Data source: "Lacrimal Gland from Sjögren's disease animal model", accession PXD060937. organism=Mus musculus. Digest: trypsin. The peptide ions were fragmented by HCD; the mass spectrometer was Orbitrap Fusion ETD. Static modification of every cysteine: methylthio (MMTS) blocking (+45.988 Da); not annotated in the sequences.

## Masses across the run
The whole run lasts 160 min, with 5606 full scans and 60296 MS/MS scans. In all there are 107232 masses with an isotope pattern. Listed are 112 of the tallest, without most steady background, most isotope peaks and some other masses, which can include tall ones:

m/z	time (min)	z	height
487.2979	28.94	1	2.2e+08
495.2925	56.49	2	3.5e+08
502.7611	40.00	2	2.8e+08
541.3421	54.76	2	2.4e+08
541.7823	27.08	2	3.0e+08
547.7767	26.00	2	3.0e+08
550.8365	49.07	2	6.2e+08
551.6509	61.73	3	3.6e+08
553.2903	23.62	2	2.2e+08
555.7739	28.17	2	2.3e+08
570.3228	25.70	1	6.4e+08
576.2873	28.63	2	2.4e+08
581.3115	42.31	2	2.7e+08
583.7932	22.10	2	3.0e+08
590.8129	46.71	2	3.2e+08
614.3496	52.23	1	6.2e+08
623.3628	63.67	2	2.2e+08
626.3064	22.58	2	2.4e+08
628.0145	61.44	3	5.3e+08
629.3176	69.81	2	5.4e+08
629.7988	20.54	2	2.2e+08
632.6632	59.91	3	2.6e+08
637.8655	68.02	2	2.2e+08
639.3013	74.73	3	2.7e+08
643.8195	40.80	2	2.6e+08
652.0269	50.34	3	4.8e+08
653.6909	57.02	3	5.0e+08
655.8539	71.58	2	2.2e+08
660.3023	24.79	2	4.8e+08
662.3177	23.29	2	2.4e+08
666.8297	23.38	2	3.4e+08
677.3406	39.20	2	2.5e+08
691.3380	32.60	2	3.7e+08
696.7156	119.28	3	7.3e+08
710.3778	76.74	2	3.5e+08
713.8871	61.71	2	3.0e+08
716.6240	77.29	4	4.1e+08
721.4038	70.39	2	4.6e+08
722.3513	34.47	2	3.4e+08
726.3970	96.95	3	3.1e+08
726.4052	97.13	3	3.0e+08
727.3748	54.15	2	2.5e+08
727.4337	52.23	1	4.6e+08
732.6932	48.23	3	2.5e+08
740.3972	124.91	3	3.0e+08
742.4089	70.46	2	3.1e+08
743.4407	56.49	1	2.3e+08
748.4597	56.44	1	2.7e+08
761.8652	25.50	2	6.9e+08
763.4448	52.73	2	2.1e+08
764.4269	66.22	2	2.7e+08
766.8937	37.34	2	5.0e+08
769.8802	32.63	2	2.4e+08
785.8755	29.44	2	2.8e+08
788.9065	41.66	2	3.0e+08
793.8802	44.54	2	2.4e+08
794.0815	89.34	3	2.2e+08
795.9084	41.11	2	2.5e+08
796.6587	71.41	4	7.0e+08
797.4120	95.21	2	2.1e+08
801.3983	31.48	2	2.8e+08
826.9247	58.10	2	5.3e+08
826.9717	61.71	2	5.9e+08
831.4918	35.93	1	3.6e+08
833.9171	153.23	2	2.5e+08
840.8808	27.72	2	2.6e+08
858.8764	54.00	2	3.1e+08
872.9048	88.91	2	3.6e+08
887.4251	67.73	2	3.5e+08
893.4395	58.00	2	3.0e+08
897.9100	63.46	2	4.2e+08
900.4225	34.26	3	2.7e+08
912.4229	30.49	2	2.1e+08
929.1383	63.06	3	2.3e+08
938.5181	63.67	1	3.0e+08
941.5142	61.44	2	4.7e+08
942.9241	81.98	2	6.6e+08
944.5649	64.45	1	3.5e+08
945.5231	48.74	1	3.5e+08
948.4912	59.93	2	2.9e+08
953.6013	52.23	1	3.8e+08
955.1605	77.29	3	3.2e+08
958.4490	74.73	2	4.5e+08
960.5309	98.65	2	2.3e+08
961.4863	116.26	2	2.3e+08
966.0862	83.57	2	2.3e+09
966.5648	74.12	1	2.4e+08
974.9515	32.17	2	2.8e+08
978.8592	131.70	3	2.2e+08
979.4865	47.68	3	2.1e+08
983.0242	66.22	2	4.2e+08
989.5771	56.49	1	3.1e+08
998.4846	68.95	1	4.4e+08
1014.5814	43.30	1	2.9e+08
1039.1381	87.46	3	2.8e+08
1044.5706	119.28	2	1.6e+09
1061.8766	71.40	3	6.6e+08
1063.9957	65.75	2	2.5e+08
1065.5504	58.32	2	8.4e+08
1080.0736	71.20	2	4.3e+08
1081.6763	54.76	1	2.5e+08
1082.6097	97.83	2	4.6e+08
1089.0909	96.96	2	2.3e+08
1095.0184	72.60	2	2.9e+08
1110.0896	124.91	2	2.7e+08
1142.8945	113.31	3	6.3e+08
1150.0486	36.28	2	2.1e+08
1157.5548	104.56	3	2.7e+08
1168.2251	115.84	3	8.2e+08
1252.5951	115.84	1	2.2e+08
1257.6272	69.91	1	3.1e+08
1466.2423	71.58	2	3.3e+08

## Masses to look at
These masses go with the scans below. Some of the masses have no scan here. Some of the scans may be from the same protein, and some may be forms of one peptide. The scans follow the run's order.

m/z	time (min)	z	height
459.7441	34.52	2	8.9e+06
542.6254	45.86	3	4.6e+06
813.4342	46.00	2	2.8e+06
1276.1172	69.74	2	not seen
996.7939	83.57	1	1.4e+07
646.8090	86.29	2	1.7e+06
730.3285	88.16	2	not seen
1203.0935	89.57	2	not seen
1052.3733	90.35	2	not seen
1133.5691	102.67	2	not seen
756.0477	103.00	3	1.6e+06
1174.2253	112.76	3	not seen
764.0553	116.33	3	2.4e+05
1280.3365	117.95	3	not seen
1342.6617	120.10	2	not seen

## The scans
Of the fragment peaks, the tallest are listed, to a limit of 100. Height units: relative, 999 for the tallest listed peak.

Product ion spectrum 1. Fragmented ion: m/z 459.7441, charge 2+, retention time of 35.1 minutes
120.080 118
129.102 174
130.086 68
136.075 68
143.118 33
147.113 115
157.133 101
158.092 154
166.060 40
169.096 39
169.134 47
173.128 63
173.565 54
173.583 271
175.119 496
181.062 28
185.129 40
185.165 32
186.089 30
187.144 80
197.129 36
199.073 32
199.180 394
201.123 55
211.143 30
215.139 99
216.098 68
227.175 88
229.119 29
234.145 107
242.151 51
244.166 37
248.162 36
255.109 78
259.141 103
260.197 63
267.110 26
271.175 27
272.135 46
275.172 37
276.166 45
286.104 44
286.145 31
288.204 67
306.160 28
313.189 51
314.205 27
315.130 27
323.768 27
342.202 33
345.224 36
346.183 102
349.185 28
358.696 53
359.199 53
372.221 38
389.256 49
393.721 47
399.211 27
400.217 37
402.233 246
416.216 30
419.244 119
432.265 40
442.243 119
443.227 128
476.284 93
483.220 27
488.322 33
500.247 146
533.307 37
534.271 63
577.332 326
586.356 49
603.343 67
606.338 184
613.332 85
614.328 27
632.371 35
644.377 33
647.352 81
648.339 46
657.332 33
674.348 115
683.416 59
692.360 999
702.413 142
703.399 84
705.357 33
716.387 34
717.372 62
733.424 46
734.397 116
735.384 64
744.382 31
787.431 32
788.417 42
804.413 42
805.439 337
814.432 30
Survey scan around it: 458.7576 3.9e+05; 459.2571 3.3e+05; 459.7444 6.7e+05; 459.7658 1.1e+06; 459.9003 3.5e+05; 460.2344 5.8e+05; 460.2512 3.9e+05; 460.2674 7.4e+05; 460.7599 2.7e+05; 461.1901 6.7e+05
Sequence: DRLDLMR
Match probability: 0.99
Competing matches: none
From: Exocrine gland secreted peptide 15 (Esp15, A8R0U8)
Matched peaks:
- 175.12: y1 +R
- 306.16: y2 +M
- 419.24: y3 +L
- 534.27: y4 +D
- 647.35: y5 +L
- 402.23: y6^2 +R
- 272.14: b2 +DR
- 500.25: b4 +LD
- 613.33: b5 +L
- 744.38: b6 +M
- 158.09: y1-17
- 393.72: y6-17^2
- 255.11: b2-17
- 483.22: b4-17
Another precursor seems to contribute: IIDTSLTR (2+), giving b2 227.18, y2 276.17, b3 342.20, y4 476.28, y5 577.33, y6 692.36, y7 805.44

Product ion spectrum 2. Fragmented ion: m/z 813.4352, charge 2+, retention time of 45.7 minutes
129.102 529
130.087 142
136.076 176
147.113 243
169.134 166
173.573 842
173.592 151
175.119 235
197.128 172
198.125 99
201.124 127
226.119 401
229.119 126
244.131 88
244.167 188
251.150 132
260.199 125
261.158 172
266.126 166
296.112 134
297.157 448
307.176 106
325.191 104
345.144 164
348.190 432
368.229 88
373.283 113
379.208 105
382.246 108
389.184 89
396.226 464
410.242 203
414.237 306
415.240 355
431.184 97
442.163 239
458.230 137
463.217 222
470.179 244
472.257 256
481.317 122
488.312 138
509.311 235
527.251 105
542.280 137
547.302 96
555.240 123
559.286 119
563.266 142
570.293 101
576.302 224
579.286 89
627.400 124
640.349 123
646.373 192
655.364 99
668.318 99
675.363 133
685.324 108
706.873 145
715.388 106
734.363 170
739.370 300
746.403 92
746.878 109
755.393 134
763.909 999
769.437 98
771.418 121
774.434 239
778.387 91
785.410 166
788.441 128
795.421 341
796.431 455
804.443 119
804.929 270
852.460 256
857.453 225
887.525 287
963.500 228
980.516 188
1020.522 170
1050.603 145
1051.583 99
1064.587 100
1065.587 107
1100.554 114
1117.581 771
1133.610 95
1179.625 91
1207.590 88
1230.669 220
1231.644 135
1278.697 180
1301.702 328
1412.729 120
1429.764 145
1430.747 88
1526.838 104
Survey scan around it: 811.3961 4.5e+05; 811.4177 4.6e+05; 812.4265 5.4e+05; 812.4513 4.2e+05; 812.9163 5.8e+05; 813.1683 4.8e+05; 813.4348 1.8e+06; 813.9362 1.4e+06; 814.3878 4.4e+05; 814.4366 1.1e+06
Sequence: VPQAIHQLYLDSNK
Match probability: 0.99
Competing matches: none
From: Prolargin (Prelp, Q9JK53)
Matched peaks:
- 147.11: y1 +K
- 261.16: y2 +N
- 348.19: y3 +S
- 463.22: y4 +D
- 576.30: y5 +L
- 739.37: y6 +Y
- 852.46: y7 +L
- 980.52: y8 +Q
- 1117.58: y9 +H
- 559.29: y9^2
- 1230.67: y10 +I
- 1301.70: y11 +A
- 1429.76: y12 +Q
- 715.39: y12^2
- 1526.84: y13 +P
- 763.91: y13^2
- 197.13: b2 +VP
- 325.19: b3 +Q
- 396.23: b4 +A
- 509.31: b5 +I
- 646.37: b6 +H
- 774.43: b7 +Q
- 887.53: b8 +L
- 1050.60: b9 +Y
- 1278.70: b11 +LD
- 129.10: y1-18
- 130.09: y1-17
- 244.13: y2-17
- 963.50: y8-17
- 1100.55: y9-17
- 1412.73: y12-17
- 706.87: y12-17^2
- 755.39: y13-17^2
- 307.18: b3-18
- 379.21: b7-17^2
- 169.13: a2
- 481.32: a5
- 804.44: precursor-18^2
- 804.93: precursor-17^2
- 198.13: internal PQ-28
- 201.12: internal LD-28
- 226.12: internal PQ
- 229.12: internal LD
- 266.13: internal HQ
- 297.16: internal PQA
- 410.24: internal PQAI
- 542.28: internal HQLY
- 547.30: internal PQAIH
- 675.36: internal PQAIHQ
- 136.08: imm(Y)

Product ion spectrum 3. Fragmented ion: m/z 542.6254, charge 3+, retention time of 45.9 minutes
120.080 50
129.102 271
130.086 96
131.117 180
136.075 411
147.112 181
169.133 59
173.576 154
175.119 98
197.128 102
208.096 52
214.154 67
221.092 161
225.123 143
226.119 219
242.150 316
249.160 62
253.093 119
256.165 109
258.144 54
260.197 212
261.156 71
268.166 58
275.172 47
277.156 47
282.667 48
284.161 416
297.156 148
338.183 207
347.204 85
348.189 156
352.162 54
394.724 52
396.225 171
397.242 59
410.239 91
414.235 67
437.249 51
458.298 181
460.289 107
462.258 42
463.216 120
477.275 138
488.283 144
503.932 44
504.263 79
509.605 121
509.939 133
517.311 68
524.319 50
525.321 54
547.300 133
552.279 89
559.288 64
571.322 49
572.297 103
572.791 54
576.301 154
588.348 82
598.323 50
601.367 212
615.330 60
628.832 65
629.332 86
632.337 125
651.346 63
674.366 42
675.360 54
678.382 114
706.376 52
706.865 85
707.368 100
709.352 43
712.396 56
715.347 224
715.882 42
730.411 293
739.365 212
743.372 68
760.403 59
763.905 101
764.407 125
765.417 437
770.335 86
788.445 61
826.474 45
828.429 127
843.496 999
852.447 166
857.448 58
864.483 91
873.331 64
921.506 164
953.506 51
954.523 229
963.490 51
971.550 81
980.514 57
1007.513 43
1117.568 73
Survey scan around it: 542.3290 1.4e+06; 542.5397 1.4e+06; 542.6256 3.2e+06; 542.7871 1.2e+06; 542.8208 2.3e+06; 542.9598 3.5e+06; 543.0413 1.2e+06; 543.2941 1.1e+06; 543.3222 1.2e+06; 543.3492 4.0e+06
Same neutral mass as scan 2, at another charge and at about the same time. Shared peaks include scan 2's y4, y5, y6, y7, y8, y9, y9^2 and y13^2.
Sequence: VPQAIHQLYLDSNK
Match probability: 0.99
Competing matches: none
From: Prolargin (Prelp, Q9JK53)
Matched peaks:
- 147.11: y1 +K
- 261.16: y2 +N
- 348.19: y3 +S
- 463.22: y4 +D
- 576.30: y5 +L
- 739.37: y6 +Y
- 852.45: y7 +L
- 980.51: y8 +Q
- 1117.57: y9 +H
- 559.29: y9^2
- 651.35: y11^2 +AI
- 763.91: y13^2 +PQ
- 509.61: y13^3
- 197.13: b2 +VP
- 396.23: b4 +QA
- 129.10: y1-18
- 130.09: y1-17
- 963.49: y8-17
- 706.38: y12-18^2
- 706.87: y12-17^2
- 674.37: b12-18^2
- 169.13: a2
- 297.16: internal PQA
- 410.24: internal PQAI
- 547.30: internal PQAIH
- 675.36: internal PQAIHQ
- 136.08: imm(Y)
- 509.94: y13^3 13C
- 707.37: y12-17^2 13C
- 764.41: y13^2 13C
Another precursor seems to contribute: YGVSGYPTLK (2+), giving b2 221.09, y2 260.20, y4 458.30, y6 678.38, y7 765.42, y8 864.48, y9 921.51

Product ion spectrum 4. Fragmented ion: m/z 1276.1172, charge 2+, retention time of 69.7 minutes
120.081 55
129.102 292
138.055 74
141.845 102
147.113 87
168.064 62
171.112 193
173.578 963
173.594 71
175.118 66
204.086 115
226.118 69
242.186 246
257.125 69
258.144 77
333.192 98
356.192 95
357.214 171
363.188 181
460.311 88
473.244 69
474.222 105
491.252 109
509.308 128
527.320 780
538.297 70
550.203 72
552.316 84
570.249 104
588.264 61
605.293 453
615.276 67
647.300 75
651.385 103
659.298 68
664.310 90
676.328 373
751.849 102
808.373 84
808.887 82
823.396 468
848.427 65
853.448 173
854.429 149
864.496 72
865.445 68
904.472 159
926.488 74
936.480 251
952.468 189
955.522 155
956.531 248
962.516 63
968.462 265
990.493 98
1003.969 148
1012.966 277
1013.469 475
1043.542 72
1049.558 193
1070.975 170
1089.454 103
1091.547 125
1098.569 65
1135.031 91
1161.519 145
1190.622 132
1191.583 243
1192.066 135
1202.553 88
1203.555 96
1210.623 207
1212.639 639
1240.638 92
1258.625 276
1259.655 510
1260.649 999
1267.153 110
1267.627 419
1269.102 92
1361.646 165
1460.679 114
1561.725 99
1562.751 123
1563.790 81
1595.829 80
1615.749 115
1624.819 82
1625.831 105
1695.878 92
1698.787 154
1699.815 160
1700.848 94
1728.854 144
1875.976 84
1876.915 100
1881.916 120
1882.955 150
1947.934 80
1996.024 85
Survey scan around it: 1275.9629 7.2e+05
Sequence: AVLKDPNDHTVCYLLFANQSEK
Match probability: 0.99
Competing matches: none
From: NADH-cytochrome b5 reductase 3 (Cyb5r3, Q9DCN2)
Matched peaks:
- 147.11: y1 +K
- 363.19: y3 +SE
- 491.25: y4 +Q
- 605.29: y5 +N
- 676.33: y6 +A
- 823.40: y7 +F
- 936.48: y8 +L
- 1049.56: y9 +L
- 1212.64: y10 +Y
- 1361.65: y11 +C
- 1460.68: y12 +V
- 1561.73: y13 +T
- 1698.79: y14 +H
- 1012.97: y17^2 +PND
- 171.11: b2 +AV
- 527.32: b5 +LKD
- 853.45: b8 +PND
- 990.49: b9 +H
- 1091.55: b10 +T
- 1190.62: b11 +V
- 751.85: b13^2 +CY
- 1615.75: b14 +L
- 808.37: b14^2
- 1728.85: b15 +L
- 129.10: y1-18
- 258.14: y2-18
- 473.24: y4-18
- 474.22: y4-17
- 588.26: y5-17
- 659.30: y6-17
- 1003.97: y17-18^2
- 509.31: b5-18
- 1700.85: a15
- 1267.63: precursor-17^2
- 357.21: internal LKD
- 664.31: internal PNDHTV
- 120.08: imm(F)
- 1013.47: y17^2 13C

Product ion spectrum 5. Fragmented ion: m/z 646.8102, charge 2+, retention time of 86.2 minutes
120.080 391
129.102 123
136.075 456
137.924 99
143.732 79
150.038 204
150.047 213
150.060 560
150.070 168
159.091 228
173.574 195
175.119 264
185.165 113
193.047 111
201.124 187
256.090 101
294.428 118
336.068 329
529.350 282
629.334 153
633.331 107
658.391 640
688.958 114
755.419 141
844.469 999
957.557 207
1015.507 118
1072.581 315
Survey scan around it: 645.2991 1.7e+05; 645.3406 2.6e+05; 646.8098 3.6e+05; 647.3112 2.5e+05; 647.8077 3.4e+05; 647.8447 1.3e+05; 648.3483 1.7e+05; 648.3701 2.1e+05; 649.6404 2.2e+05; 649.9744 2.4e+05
Sequence: ACDLWEQILR
Match probability: 0.99
Competing matches: none
From: Tetratricopeptide repeat protein 38 (Ttc38, A3KMP2)
Matched peaks:
- 175.12: y1 +R
- 529.35: y4 +QIL
- 658.39: y5 +E
- 844.47: y6 +W
- 957.56: y7 +L
- 1072.58: y8 +D
- 336.07: b3 +ACD
- 193.05: a2
- 159.09: imm(W)

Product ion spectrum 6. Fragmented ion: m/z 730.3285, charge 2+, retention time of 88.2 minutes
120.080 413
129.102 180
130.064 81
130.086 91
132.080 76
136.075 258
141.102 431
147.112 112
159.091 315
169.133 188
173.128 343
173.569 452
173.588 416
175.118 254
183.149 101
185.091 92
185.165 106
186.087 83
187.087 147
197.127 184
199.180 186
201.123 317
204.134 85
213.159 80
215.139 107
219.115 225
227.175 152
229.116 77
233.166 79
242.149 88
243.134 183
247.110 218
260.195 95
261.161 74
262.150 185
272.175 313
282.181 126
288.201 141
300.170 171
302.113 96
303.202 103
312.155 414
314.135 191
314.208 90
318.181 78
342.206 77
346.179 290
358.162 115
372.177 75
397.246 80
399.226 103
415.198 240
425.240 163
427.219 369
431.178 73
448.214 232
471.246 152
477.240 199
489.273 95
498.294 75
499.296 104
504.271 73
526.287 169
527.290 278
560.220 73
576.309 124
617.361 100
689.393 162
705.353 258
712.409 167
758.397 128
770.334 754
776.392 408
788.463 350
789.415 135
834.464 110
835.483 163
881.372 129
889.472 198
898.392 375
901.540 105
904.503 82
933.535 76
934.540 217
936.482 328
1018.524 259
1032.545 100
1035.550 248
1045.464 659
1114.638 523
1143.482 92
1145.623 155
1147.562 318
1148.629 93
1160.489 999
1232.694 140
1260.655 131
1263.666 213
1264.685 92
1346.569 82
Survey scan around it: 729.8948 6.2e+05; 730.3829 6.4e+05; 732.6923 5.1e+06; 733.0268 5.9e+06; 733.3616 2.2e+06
Sequence: LWDFQGFECIR
Match probability: 0.99
Competing matches: none
From: Platelet-activating factor acetylhydrolase IB subunit beta (Pafah1b1, P63005)
Matched peaks:
- 175.12: y1 +R
- 288.20: y2 +I
- 770.33: y6
- 898.39: y7 +Q
- 1045.46: y8 +F
- 1160.49: y9 +D
- 1346.57: y10 +W
- 300.17: b2 +LW
- 415.20: b3 +D
- 881.37: y7-17
- 272.18: a2
- 120.08: imm(F)
- 159.09: imm(W)

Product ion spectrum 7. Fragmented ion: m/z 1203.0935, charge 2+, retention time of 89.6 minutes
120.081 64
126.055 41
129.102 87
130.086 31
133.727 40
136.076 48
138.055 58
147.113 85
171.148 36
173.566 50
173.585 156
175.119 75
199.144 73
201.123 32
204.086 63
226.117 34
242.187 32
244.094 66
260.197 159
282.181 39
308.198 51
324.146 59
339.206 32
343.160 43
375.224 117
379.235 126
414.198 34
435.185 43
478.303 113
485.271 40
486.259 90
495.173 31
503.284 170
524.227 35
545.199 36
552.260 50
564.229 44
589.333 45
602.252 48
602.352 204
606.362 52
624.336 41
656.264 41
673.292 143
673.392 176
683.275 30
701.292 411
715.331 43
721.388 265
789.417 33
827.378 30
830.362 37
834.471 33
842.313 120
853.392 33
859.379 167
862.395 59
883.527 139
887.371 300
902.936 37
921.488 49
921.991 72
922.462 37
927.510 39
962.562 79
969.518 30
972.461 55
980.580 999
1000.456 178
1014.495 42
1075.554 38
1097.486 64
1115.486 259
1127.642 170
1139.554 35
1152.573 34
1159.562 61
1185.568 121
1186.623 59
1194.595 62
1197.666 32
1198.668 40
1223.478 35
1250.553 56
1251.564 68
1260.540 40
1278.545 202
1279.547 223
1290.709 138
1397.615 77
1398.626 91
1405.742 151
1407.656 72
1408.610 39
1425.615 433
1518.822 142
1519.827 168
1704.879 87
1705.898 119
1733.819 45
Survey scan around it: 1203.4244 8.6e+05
Sequence: FSEAEHWLDYFPPLAVQDLK
Match probability: 0.99
Competing matches: none
From: Leucine--tRNA ligase, cytoplasmic (Lars1, Q8BMJ2)
Matched peaks:
- 147.11: y1 +K
- 260.20: y2 +L
- 375.22: y3 +D
- 503.28: y4 +Q
- 602.35: y5 +V
- 673.39: y6 +A
- 883.53: y8 +PL
- 980.58: y9 +P
- 1127.64: y10 +F
- 1290.71: y11 +Y
- 1405.74: y12 +D
- 1518.82: y13 +L
- 921.49: y15^2 +HW
- 435.19: b4
- 564.23: b5 +E
- 701.29: b6 +H
- 887.37: b7 +W
- 1000.46: b8 +L
- 1115.49: b9 +D
- 1278.55: b10 +Y
- 1425.62: b11 +F
- 129.10: y1-18
- 130.09: y1-17
- 242.19: y2-18
- 485.27: y4-18
- 486.26: y4-17
- 962.56: y9-18
- 683.28: b6-18
- 1260.54: b10-18
- 673.29: a6
- 859.38: a7
- 972.46: a8
- 1250.55: a10
- 1397.62: a11
- 1194.60: precursor-17^2
- 244.09: internal QD
- 282.18: internal PLA
- 308.20: internal PPL
- 324.15: internal HW
- 343.16: internal VQD
- 379.24: internal PPLA
- 414.20: internal AVQD
- 478.30: internal PPLAV
- 524.23: internal AEHW
- 552.26: internal HWLD
- 606.36: internal PPLAVQ
- 624.34: internal PLAVQD
- 120.08: imm(F)
- 136.08: imm(Y)
- 921.99: y15^2 13C
- 1251.56: a10 13C
- 1279.55: b10 13C
- 1398.63: a11 13C
- 1519.83: y13 13C

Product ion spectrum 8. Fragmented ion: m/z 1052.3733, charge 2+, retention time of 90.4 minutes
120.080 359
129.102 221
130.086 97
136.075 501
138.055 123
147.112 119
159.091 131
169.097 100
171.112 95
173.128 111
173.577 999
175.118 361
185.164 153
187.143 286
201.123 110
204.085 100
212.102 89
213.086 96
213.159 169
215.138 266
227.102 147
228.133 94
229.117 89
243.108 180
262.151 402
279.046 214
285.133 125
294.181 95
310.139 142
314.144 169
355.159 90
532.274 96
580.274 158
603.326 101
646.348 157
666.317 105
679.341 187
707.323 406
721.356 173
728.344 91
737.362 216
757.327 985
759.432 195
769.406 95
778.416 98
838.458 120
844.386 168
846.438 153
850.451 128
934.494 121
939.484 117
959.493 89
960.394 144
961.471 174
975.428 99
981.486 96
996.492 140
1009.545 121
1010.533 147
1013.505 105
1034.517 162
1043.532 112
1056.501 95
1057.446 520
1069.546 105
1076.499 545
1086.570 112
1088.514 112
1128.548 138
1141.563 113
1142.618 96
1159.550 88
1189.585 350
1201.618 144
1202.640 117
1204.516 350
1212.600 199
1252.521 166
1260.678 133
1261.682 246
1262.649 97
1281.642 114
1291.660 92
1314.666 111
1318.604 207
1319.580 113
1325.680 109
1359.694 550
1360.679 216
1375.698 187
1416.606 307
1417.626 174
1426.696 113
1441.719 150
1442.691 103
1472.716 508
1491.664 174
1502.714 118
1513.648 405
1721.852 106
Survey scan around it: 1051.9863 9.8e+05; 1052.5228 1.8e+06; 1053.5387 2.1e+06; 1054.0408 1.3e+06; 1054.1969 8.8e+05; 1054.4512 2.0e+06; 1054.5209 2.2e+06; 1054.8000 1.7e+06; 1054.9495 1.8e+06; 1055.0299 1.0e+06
Sequence: ECYCPPDFPSALYCDSR
Match probability: 0.99
Competing matches: none
From: Prolargin (Prelp, Q9JK53)
Matched peaks:
- 175.12: y1 +R
- 262.15: y2 +S
- 960.39: y8
- 1057.45: y9 +P
- 1204.52: y10 +F
- 1416.61: y12 +PD
- 1513.65: y13 +P
- 757.33: y13^2
- 279.05: b2 +EC
- 310.14: internal PPD
- 532.27: internal PSALY
- 120.08: imm(F)
- 136.08: imm(Y)

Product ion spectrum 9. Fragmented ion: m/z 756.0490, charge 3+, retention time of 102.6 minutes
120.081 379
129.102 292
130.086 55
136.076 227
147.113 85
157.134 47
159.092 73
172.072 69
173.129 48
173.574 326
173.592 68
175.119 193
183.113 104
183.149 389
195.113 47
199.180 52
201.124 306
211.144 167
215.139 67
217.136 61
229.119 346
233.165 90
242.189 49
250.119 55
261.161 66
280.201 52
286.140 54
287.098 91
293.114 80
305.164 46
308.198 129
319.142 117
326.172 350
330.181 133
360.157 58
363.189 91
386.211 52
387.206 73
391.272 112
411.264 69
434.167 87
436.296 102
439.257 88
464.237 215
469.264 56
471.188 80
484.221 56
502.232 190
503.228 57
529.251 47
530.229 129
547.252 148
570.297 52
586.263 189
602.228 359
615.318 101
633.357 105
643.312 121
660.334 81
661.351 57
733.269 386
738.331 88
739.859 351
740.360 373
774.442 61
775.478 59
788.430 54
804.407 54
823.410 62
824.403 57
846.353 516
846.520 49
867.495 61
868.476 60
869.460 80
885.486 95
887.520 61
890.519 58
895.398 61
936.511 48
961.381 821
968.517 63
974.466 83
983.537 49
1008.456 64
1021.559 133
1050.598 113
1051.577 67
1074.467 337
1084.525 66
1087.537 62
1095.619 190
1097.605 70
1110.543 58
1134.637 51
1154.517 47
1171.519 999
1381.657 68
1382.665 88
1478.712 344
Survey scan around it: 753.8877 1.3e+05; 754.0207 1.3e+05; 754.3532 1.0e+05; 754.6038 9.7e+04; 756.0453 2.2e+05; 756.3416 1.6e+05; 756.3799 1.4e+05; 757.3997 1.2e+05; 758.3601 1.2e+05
Sequence: LDGNFLKPPIPLDLMMCFR
Match probability: 0.99
Competing matches: none
From: Prolargin (Prelp, Q9JK53)
Matched peaks:
- 175.12: y1 +R
- 471.19: y3 +CF
- 602.23: y4 +M
- 733.27: y5 +M
- 846.35: y6 +L
- 961.38: y7 +D
- 1074.47: y8 +L
- 1171.52: y9 +P
- 586.26: y9^2
- 1381.66: y11 +PI
- 1478.71: y12 +P
- 739.86: y12^2
- 229.12: b2 +LD
- 286.14: b3 +G
- 547.25: b5 +NF
- 660.33: b6 +L
- 788.43: b7 +K
- 885.49: b8 +P
- 1095.62: b10 +PI
- 305.16: y2-17
- 530.23: b5-17
- 643.31: b6-17
- 386.21: b7-17^2
- 201.12: a2
- 172.07: internal GN
- 183.15: internal PI-28
- 195.11: internal PP
- 211.14: internal PI
- 233.17: internal FL-28
- 242.19: internal LK
- 261.16: internal FL
- 287.10: internal DGN
- 308.20: internal PPI
- 319.14: internal GNF
- 326.17: internal PLD
- 360.16: internal DLM
- 434.17: internal DGNF
- 436.30: internal LKPP
- 439.26: internal IPLD
- 570.30: internal PLDLM
- 120.08: imm(F)
- 740.36: y12^2 13C
- 1382.67: y11 13C

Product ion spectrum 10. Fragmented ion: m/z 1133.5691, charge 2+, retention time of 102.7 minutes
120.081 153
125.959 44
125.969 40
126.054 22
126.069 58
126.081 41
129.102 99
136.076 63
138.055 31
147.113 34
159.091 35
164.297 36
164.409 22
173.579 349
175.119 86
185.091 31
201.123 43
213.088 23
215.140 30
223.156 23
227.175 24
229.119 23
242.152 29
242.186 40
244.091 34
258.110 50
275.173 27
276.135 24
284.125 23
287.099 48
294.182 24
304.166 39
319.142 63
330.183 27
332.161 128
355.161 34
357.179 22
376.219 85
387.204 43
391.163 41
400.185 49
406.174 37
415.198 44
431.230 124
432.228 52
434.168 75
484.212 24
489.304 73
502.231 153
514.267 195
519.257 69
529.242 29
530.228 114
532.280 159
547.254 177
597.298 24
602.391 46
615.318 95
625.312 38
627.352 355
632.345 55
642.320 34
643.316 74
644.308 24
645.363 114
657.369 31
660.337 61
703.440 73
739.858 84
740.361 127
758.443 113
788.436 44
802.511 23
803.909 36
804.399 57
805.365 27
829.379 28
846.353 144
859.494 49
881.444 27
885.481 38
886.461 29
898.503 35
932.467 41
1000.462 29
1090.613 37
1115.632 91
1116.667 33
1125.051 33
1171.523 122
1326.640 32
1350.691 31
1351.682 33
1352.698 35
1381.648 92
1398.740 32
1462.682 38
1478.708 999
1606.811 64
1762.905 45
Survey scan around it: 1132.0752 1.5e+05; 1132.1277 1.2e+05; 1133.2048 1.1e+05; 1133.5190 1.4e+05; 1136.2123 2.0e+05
Same neutral mass as scan 9, in a different charge state and at about the same time. The peaks in common include that scan's b7, b8, y1, y6, y9, y11, y12 and y12^2.
Sequence: LDGNFLKPPIPLDLMMCFR
Match probability: 0.99
Competing matches: none
From: Prolargin (Prelp, Q9JK53)
Matched peaks:
- 175.12: y1 +R
- 846.35: y6
- 1171.52: y9 +PLD
- 1381.65: y11 +PI
- 1478.71: y12 +P
- 739.86: y12^2
- 1606.81: y13 +K
- 803.91: y13^2
- 229.12: b2 +LD
- 400.19: b4 +GN
- 547.25: b5 +F
- 660.34: b6 +L
- 788.44: b7 +K
- 885.48: b8 +P
- 529.24: b5-18
- 530.23: b5-17
- 642.32: b6-18
- 643.32: b6-17
- 758.44: b14-18^2
- 201.12: a2
- 519.26: a5
- 632.35: a6
- 1125.05: precursor-17^2
- 287.10: internal DGN
- 319.14: internal GNF
- 432.23: internal GNFL
- 434.17: internal DGNF
- 120.08: imm(F)
- 740.36: y12^2 13C

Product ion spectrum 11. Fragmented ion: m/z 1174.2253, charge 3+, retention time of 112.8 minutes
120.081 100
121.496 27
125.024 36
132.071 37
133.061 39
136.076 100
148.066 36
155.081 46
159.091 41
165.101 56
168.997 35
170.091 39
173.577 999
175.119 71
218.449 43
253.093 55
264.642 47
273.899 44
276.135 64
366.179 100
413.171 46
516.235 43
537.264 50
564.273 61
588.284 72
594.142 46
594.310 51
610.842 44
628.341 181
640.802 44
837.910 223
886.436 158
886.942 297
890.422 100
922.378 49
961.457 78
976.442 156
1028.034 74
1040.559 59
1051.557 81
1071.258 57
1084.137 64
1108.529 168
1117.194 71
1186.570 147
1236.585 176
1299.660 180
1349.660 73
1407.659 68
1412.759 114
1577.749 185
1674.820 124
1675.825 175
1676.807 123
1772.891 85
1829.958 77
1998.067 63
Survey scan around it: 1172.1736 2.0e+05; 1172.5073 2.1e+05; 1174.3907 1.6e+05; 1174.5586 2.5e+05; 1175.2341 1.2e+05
Sequence: DHLPTPGEEPLILMCGPPPMIQFACLPNLER
Match probability: 0.99
Competing matches: none
From: NADH-cytochrome b5 reductase 3 (Cyb5r3, Q9DCN2)
Matched peaks:
- 175.12: y1 +R
- 628.34: y5
- 890.42: y7 +CL
- 961.46: y8 +A
- 1108.53: y9 +F
- 1236.59: y10 +Q
- 1349.66: y11 +I
- 1577.75: y13 +PM
- 1674.82: y14 +P
- 837.91: y14^2
- 886.44: y15^2 +P
- 253.09: b2 +DH
- 366.18: b3 +L
- 564.27: b5 +PT
- 976.44: b9
- 1186.57: b11 +PL
- 1299.66: b12 +I
- 1412.76: b13 +L
- 155.08: internal PG
- 276.14: internal QF
- 120.08: imm(F)
- 886.94: y15^2 13C
- 1675.83: y14 13C

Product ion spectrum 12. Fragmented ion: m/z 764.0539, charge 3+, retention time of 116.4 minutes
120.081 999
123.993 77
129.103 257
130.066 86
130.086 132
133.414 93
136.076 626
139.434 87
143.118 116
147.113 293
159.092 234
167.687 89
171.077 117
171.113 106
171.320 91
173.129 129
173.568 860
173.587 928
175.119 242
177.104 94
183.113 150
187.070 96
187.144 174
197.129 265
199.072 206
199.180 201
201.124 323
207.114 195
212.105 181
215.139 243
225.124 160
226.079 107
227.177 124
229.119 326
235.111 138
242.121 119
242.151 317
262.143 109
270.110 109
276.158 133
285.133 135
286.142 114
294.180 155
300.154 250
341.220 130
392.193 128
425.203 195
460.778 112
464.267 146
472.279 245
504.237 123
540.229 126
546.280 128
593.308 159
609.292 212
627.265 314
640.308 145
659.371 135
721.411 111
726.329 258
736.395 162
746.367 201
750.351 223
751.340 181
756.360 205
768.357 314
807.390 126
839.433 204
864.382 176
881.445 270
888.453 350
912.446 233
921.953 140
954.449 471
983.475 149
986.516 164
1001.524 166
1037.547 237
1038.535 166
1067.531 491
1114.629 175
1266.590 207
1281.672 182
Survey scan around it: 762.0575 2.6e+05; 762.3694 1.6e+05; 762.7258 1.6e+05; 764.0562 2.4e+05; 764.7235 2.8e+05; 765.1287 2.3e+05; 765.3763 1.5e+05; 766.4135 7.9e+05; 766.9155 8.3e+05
Sequence: QLESFYIQTLLDIVSDYDK
Match probability: 0.99
Competing matches: none
From: Beta-hexosaminidase subunit alpha (Hexa, P29416)
Matched peaks:
- 147.11: y1 +K
- 262.14: y2 +D
- 425.20: y3 +Y
- 540.23: y4 +D
- 627.27: y5 +S
- 726.33: y6 +V
- 954.45: y8 +DI
- 1067.53: y9 +L
- 1281.67: y11 +TL
- 242.15: b2 +QL
- 768.36: b6
- 881.45: b7 +I
- 129.10: y1-18
- 130.09: y1-17
- 225.12: b2-17
- 750.35: b6-18
- 751.34: b6-17
- 120.08: imm(F)
- 136.08: imm(Y)

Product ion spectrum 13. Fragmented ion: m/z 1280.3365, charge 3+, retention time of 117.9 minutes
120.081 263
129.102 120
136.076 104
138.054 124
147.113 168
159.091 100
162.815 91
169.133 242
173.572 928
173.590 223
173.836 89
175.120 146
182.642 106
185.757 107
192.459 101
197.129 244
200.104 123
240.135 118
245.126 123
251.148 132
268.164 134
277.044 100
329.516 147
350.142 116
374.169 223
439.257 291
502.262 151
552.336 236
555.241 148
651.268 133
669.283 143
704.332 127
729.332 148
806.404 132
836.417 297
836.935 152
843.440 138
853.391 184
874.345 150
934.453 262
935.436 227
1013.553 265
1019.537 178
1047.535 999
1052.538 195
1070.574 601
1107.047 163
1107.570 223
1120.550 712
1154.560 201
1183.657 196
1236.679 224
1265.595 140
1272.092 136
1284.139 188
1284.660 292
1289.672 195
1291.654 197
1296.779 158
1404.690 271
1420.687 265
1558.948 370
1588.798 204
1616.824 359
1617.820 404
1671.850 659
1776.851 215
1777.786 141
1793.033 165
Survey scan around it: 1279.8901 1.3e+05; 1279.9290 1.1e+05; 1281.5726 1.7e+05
Sequence: FGIRDDMVLPFEPVPVLEIPGIGNLPAVTVCDELK
Match probability: 0.90
Competing matches: none
From: Leucine--tRNA ligase, cytoplasmic (Lars1, Q8BMJ2)
Matched peaks:
- 147.11: y1 +K
- 853.39: y7
- 1120.55: y10 +PAV
- 1404.69: y13 +GNL
- 1671.85: y16 +PGI
- 836.42: y16^2
- 704.33: b6
- 934.45: b8 +MV
- 1047.54: b9 +L
- 1291.65: b11 +PF
- 1420.69: b12 +E
- 1616.82: b14 +PV
- 129.10: y1-18
- 935.44: y8-17
- 1019.54: b18-17^2
- 268.16: internal IPG
- 374.17: internal PFE
- 439.26: internal PVLE
- 120.08: imm(F)
- 1617.82: b14 13C

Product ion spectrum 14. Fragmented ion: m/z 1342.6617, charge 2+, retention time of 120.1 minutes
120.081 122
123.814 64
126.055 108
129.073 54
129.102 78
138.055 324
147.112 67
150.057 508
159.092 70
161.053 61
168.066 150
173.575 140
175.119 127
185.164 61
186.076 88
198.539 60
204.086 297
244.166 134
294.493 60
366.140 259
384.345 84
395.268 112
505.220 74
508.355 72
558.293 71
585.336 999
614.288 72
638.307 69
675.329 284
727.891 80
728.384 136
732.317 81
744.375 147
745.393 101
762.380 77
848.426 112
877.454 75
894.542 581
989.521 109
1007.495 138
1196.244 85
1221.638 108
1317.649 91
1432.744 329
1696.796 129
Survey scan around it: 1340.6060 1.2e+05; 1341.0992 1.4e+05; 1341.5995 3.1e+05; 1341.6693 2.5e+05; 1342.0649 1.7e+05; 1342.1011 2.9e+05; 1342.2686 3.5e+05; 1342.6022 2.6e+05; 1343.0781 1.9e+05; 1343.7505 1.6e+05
Sequence: VLLSICSLLCDPNPDDPLVPEIAR
Match probability: 0.90
Competing matches: none
From: Ubiquitin-conjugating enzyme E2 D2 (Ube2d2, P62838) (or a close relative)
Matched peaks:
- 175.12: y1 +R
- 585.34: y5
- 894.54: y8 +PLV
- 1221.64: y11 +PDD
- 1432.74: y13 +PN
- 395.27: b4-18
- 744.38: b7-18
- 185.16: a2

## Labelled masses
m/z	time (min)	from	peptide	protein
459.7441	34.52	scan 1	DRLDLMR	Esp15
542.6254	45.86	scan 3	VPQAIHQLYLDSNK	Prelp
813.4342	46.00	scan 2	VPQAIHQLYLDSNK	Prelp
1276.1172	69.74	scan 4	AVLKDPNDHTVCYLLFANQSEK	Cyb5r3
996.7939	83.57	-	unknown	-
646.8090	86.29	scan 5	ACDLWEQILR	Ttc38
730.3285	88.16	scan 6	LWDFQGFECIR	Pafah1b1
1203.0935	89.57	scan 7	FSEAEHWLDYFPPLAVQDLK	Lars1
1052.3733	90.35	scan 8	ECYCPPDFPSALYCDSR	Prelp
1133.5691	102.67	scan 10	LDGNFLKPPIPLDLMMCFR	Prelp
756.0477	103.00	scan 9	LDGNFLKPPIPLDLMMCFR	Prelp
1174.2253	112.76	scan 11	DHLPTPGEEPLILMCGPPPMIQFACLPNLER	Cyb5r3
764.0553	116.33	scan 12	QLESFYIQTLLDIVSDYDK	Hexa
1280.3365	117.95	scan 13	FGIRDDMVLPFEPVPVLEIPGIGNLPAVTVCDELK	Lars1
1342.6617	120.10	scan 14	VLLSICSLLCDPNPDDPLVPEIAR	Ube2d2 (or a close relative)

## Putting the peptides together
- Scans 2, 3, 8, 9 and 10: 3 peptides of Prolargin (Prelp, Q9JK53). These scans cover residues 72-88, 236-249 and 353-371 of its 378 residues.
- Scans 4 and 11: 2 peptides of NADH-cytochrome b5 reductase 3 (Cyb5r3, Q9DCN2). These scans cover residues 193-214 and 260-290 of its 301 residues.
- Scans 7 and 13: 2 peptides of Leucine--tRNA ligase, cytoplasmic (Lars1, Q8BMJ2). These scans cover residues 176-195 and 418-452 of its 1178 residues.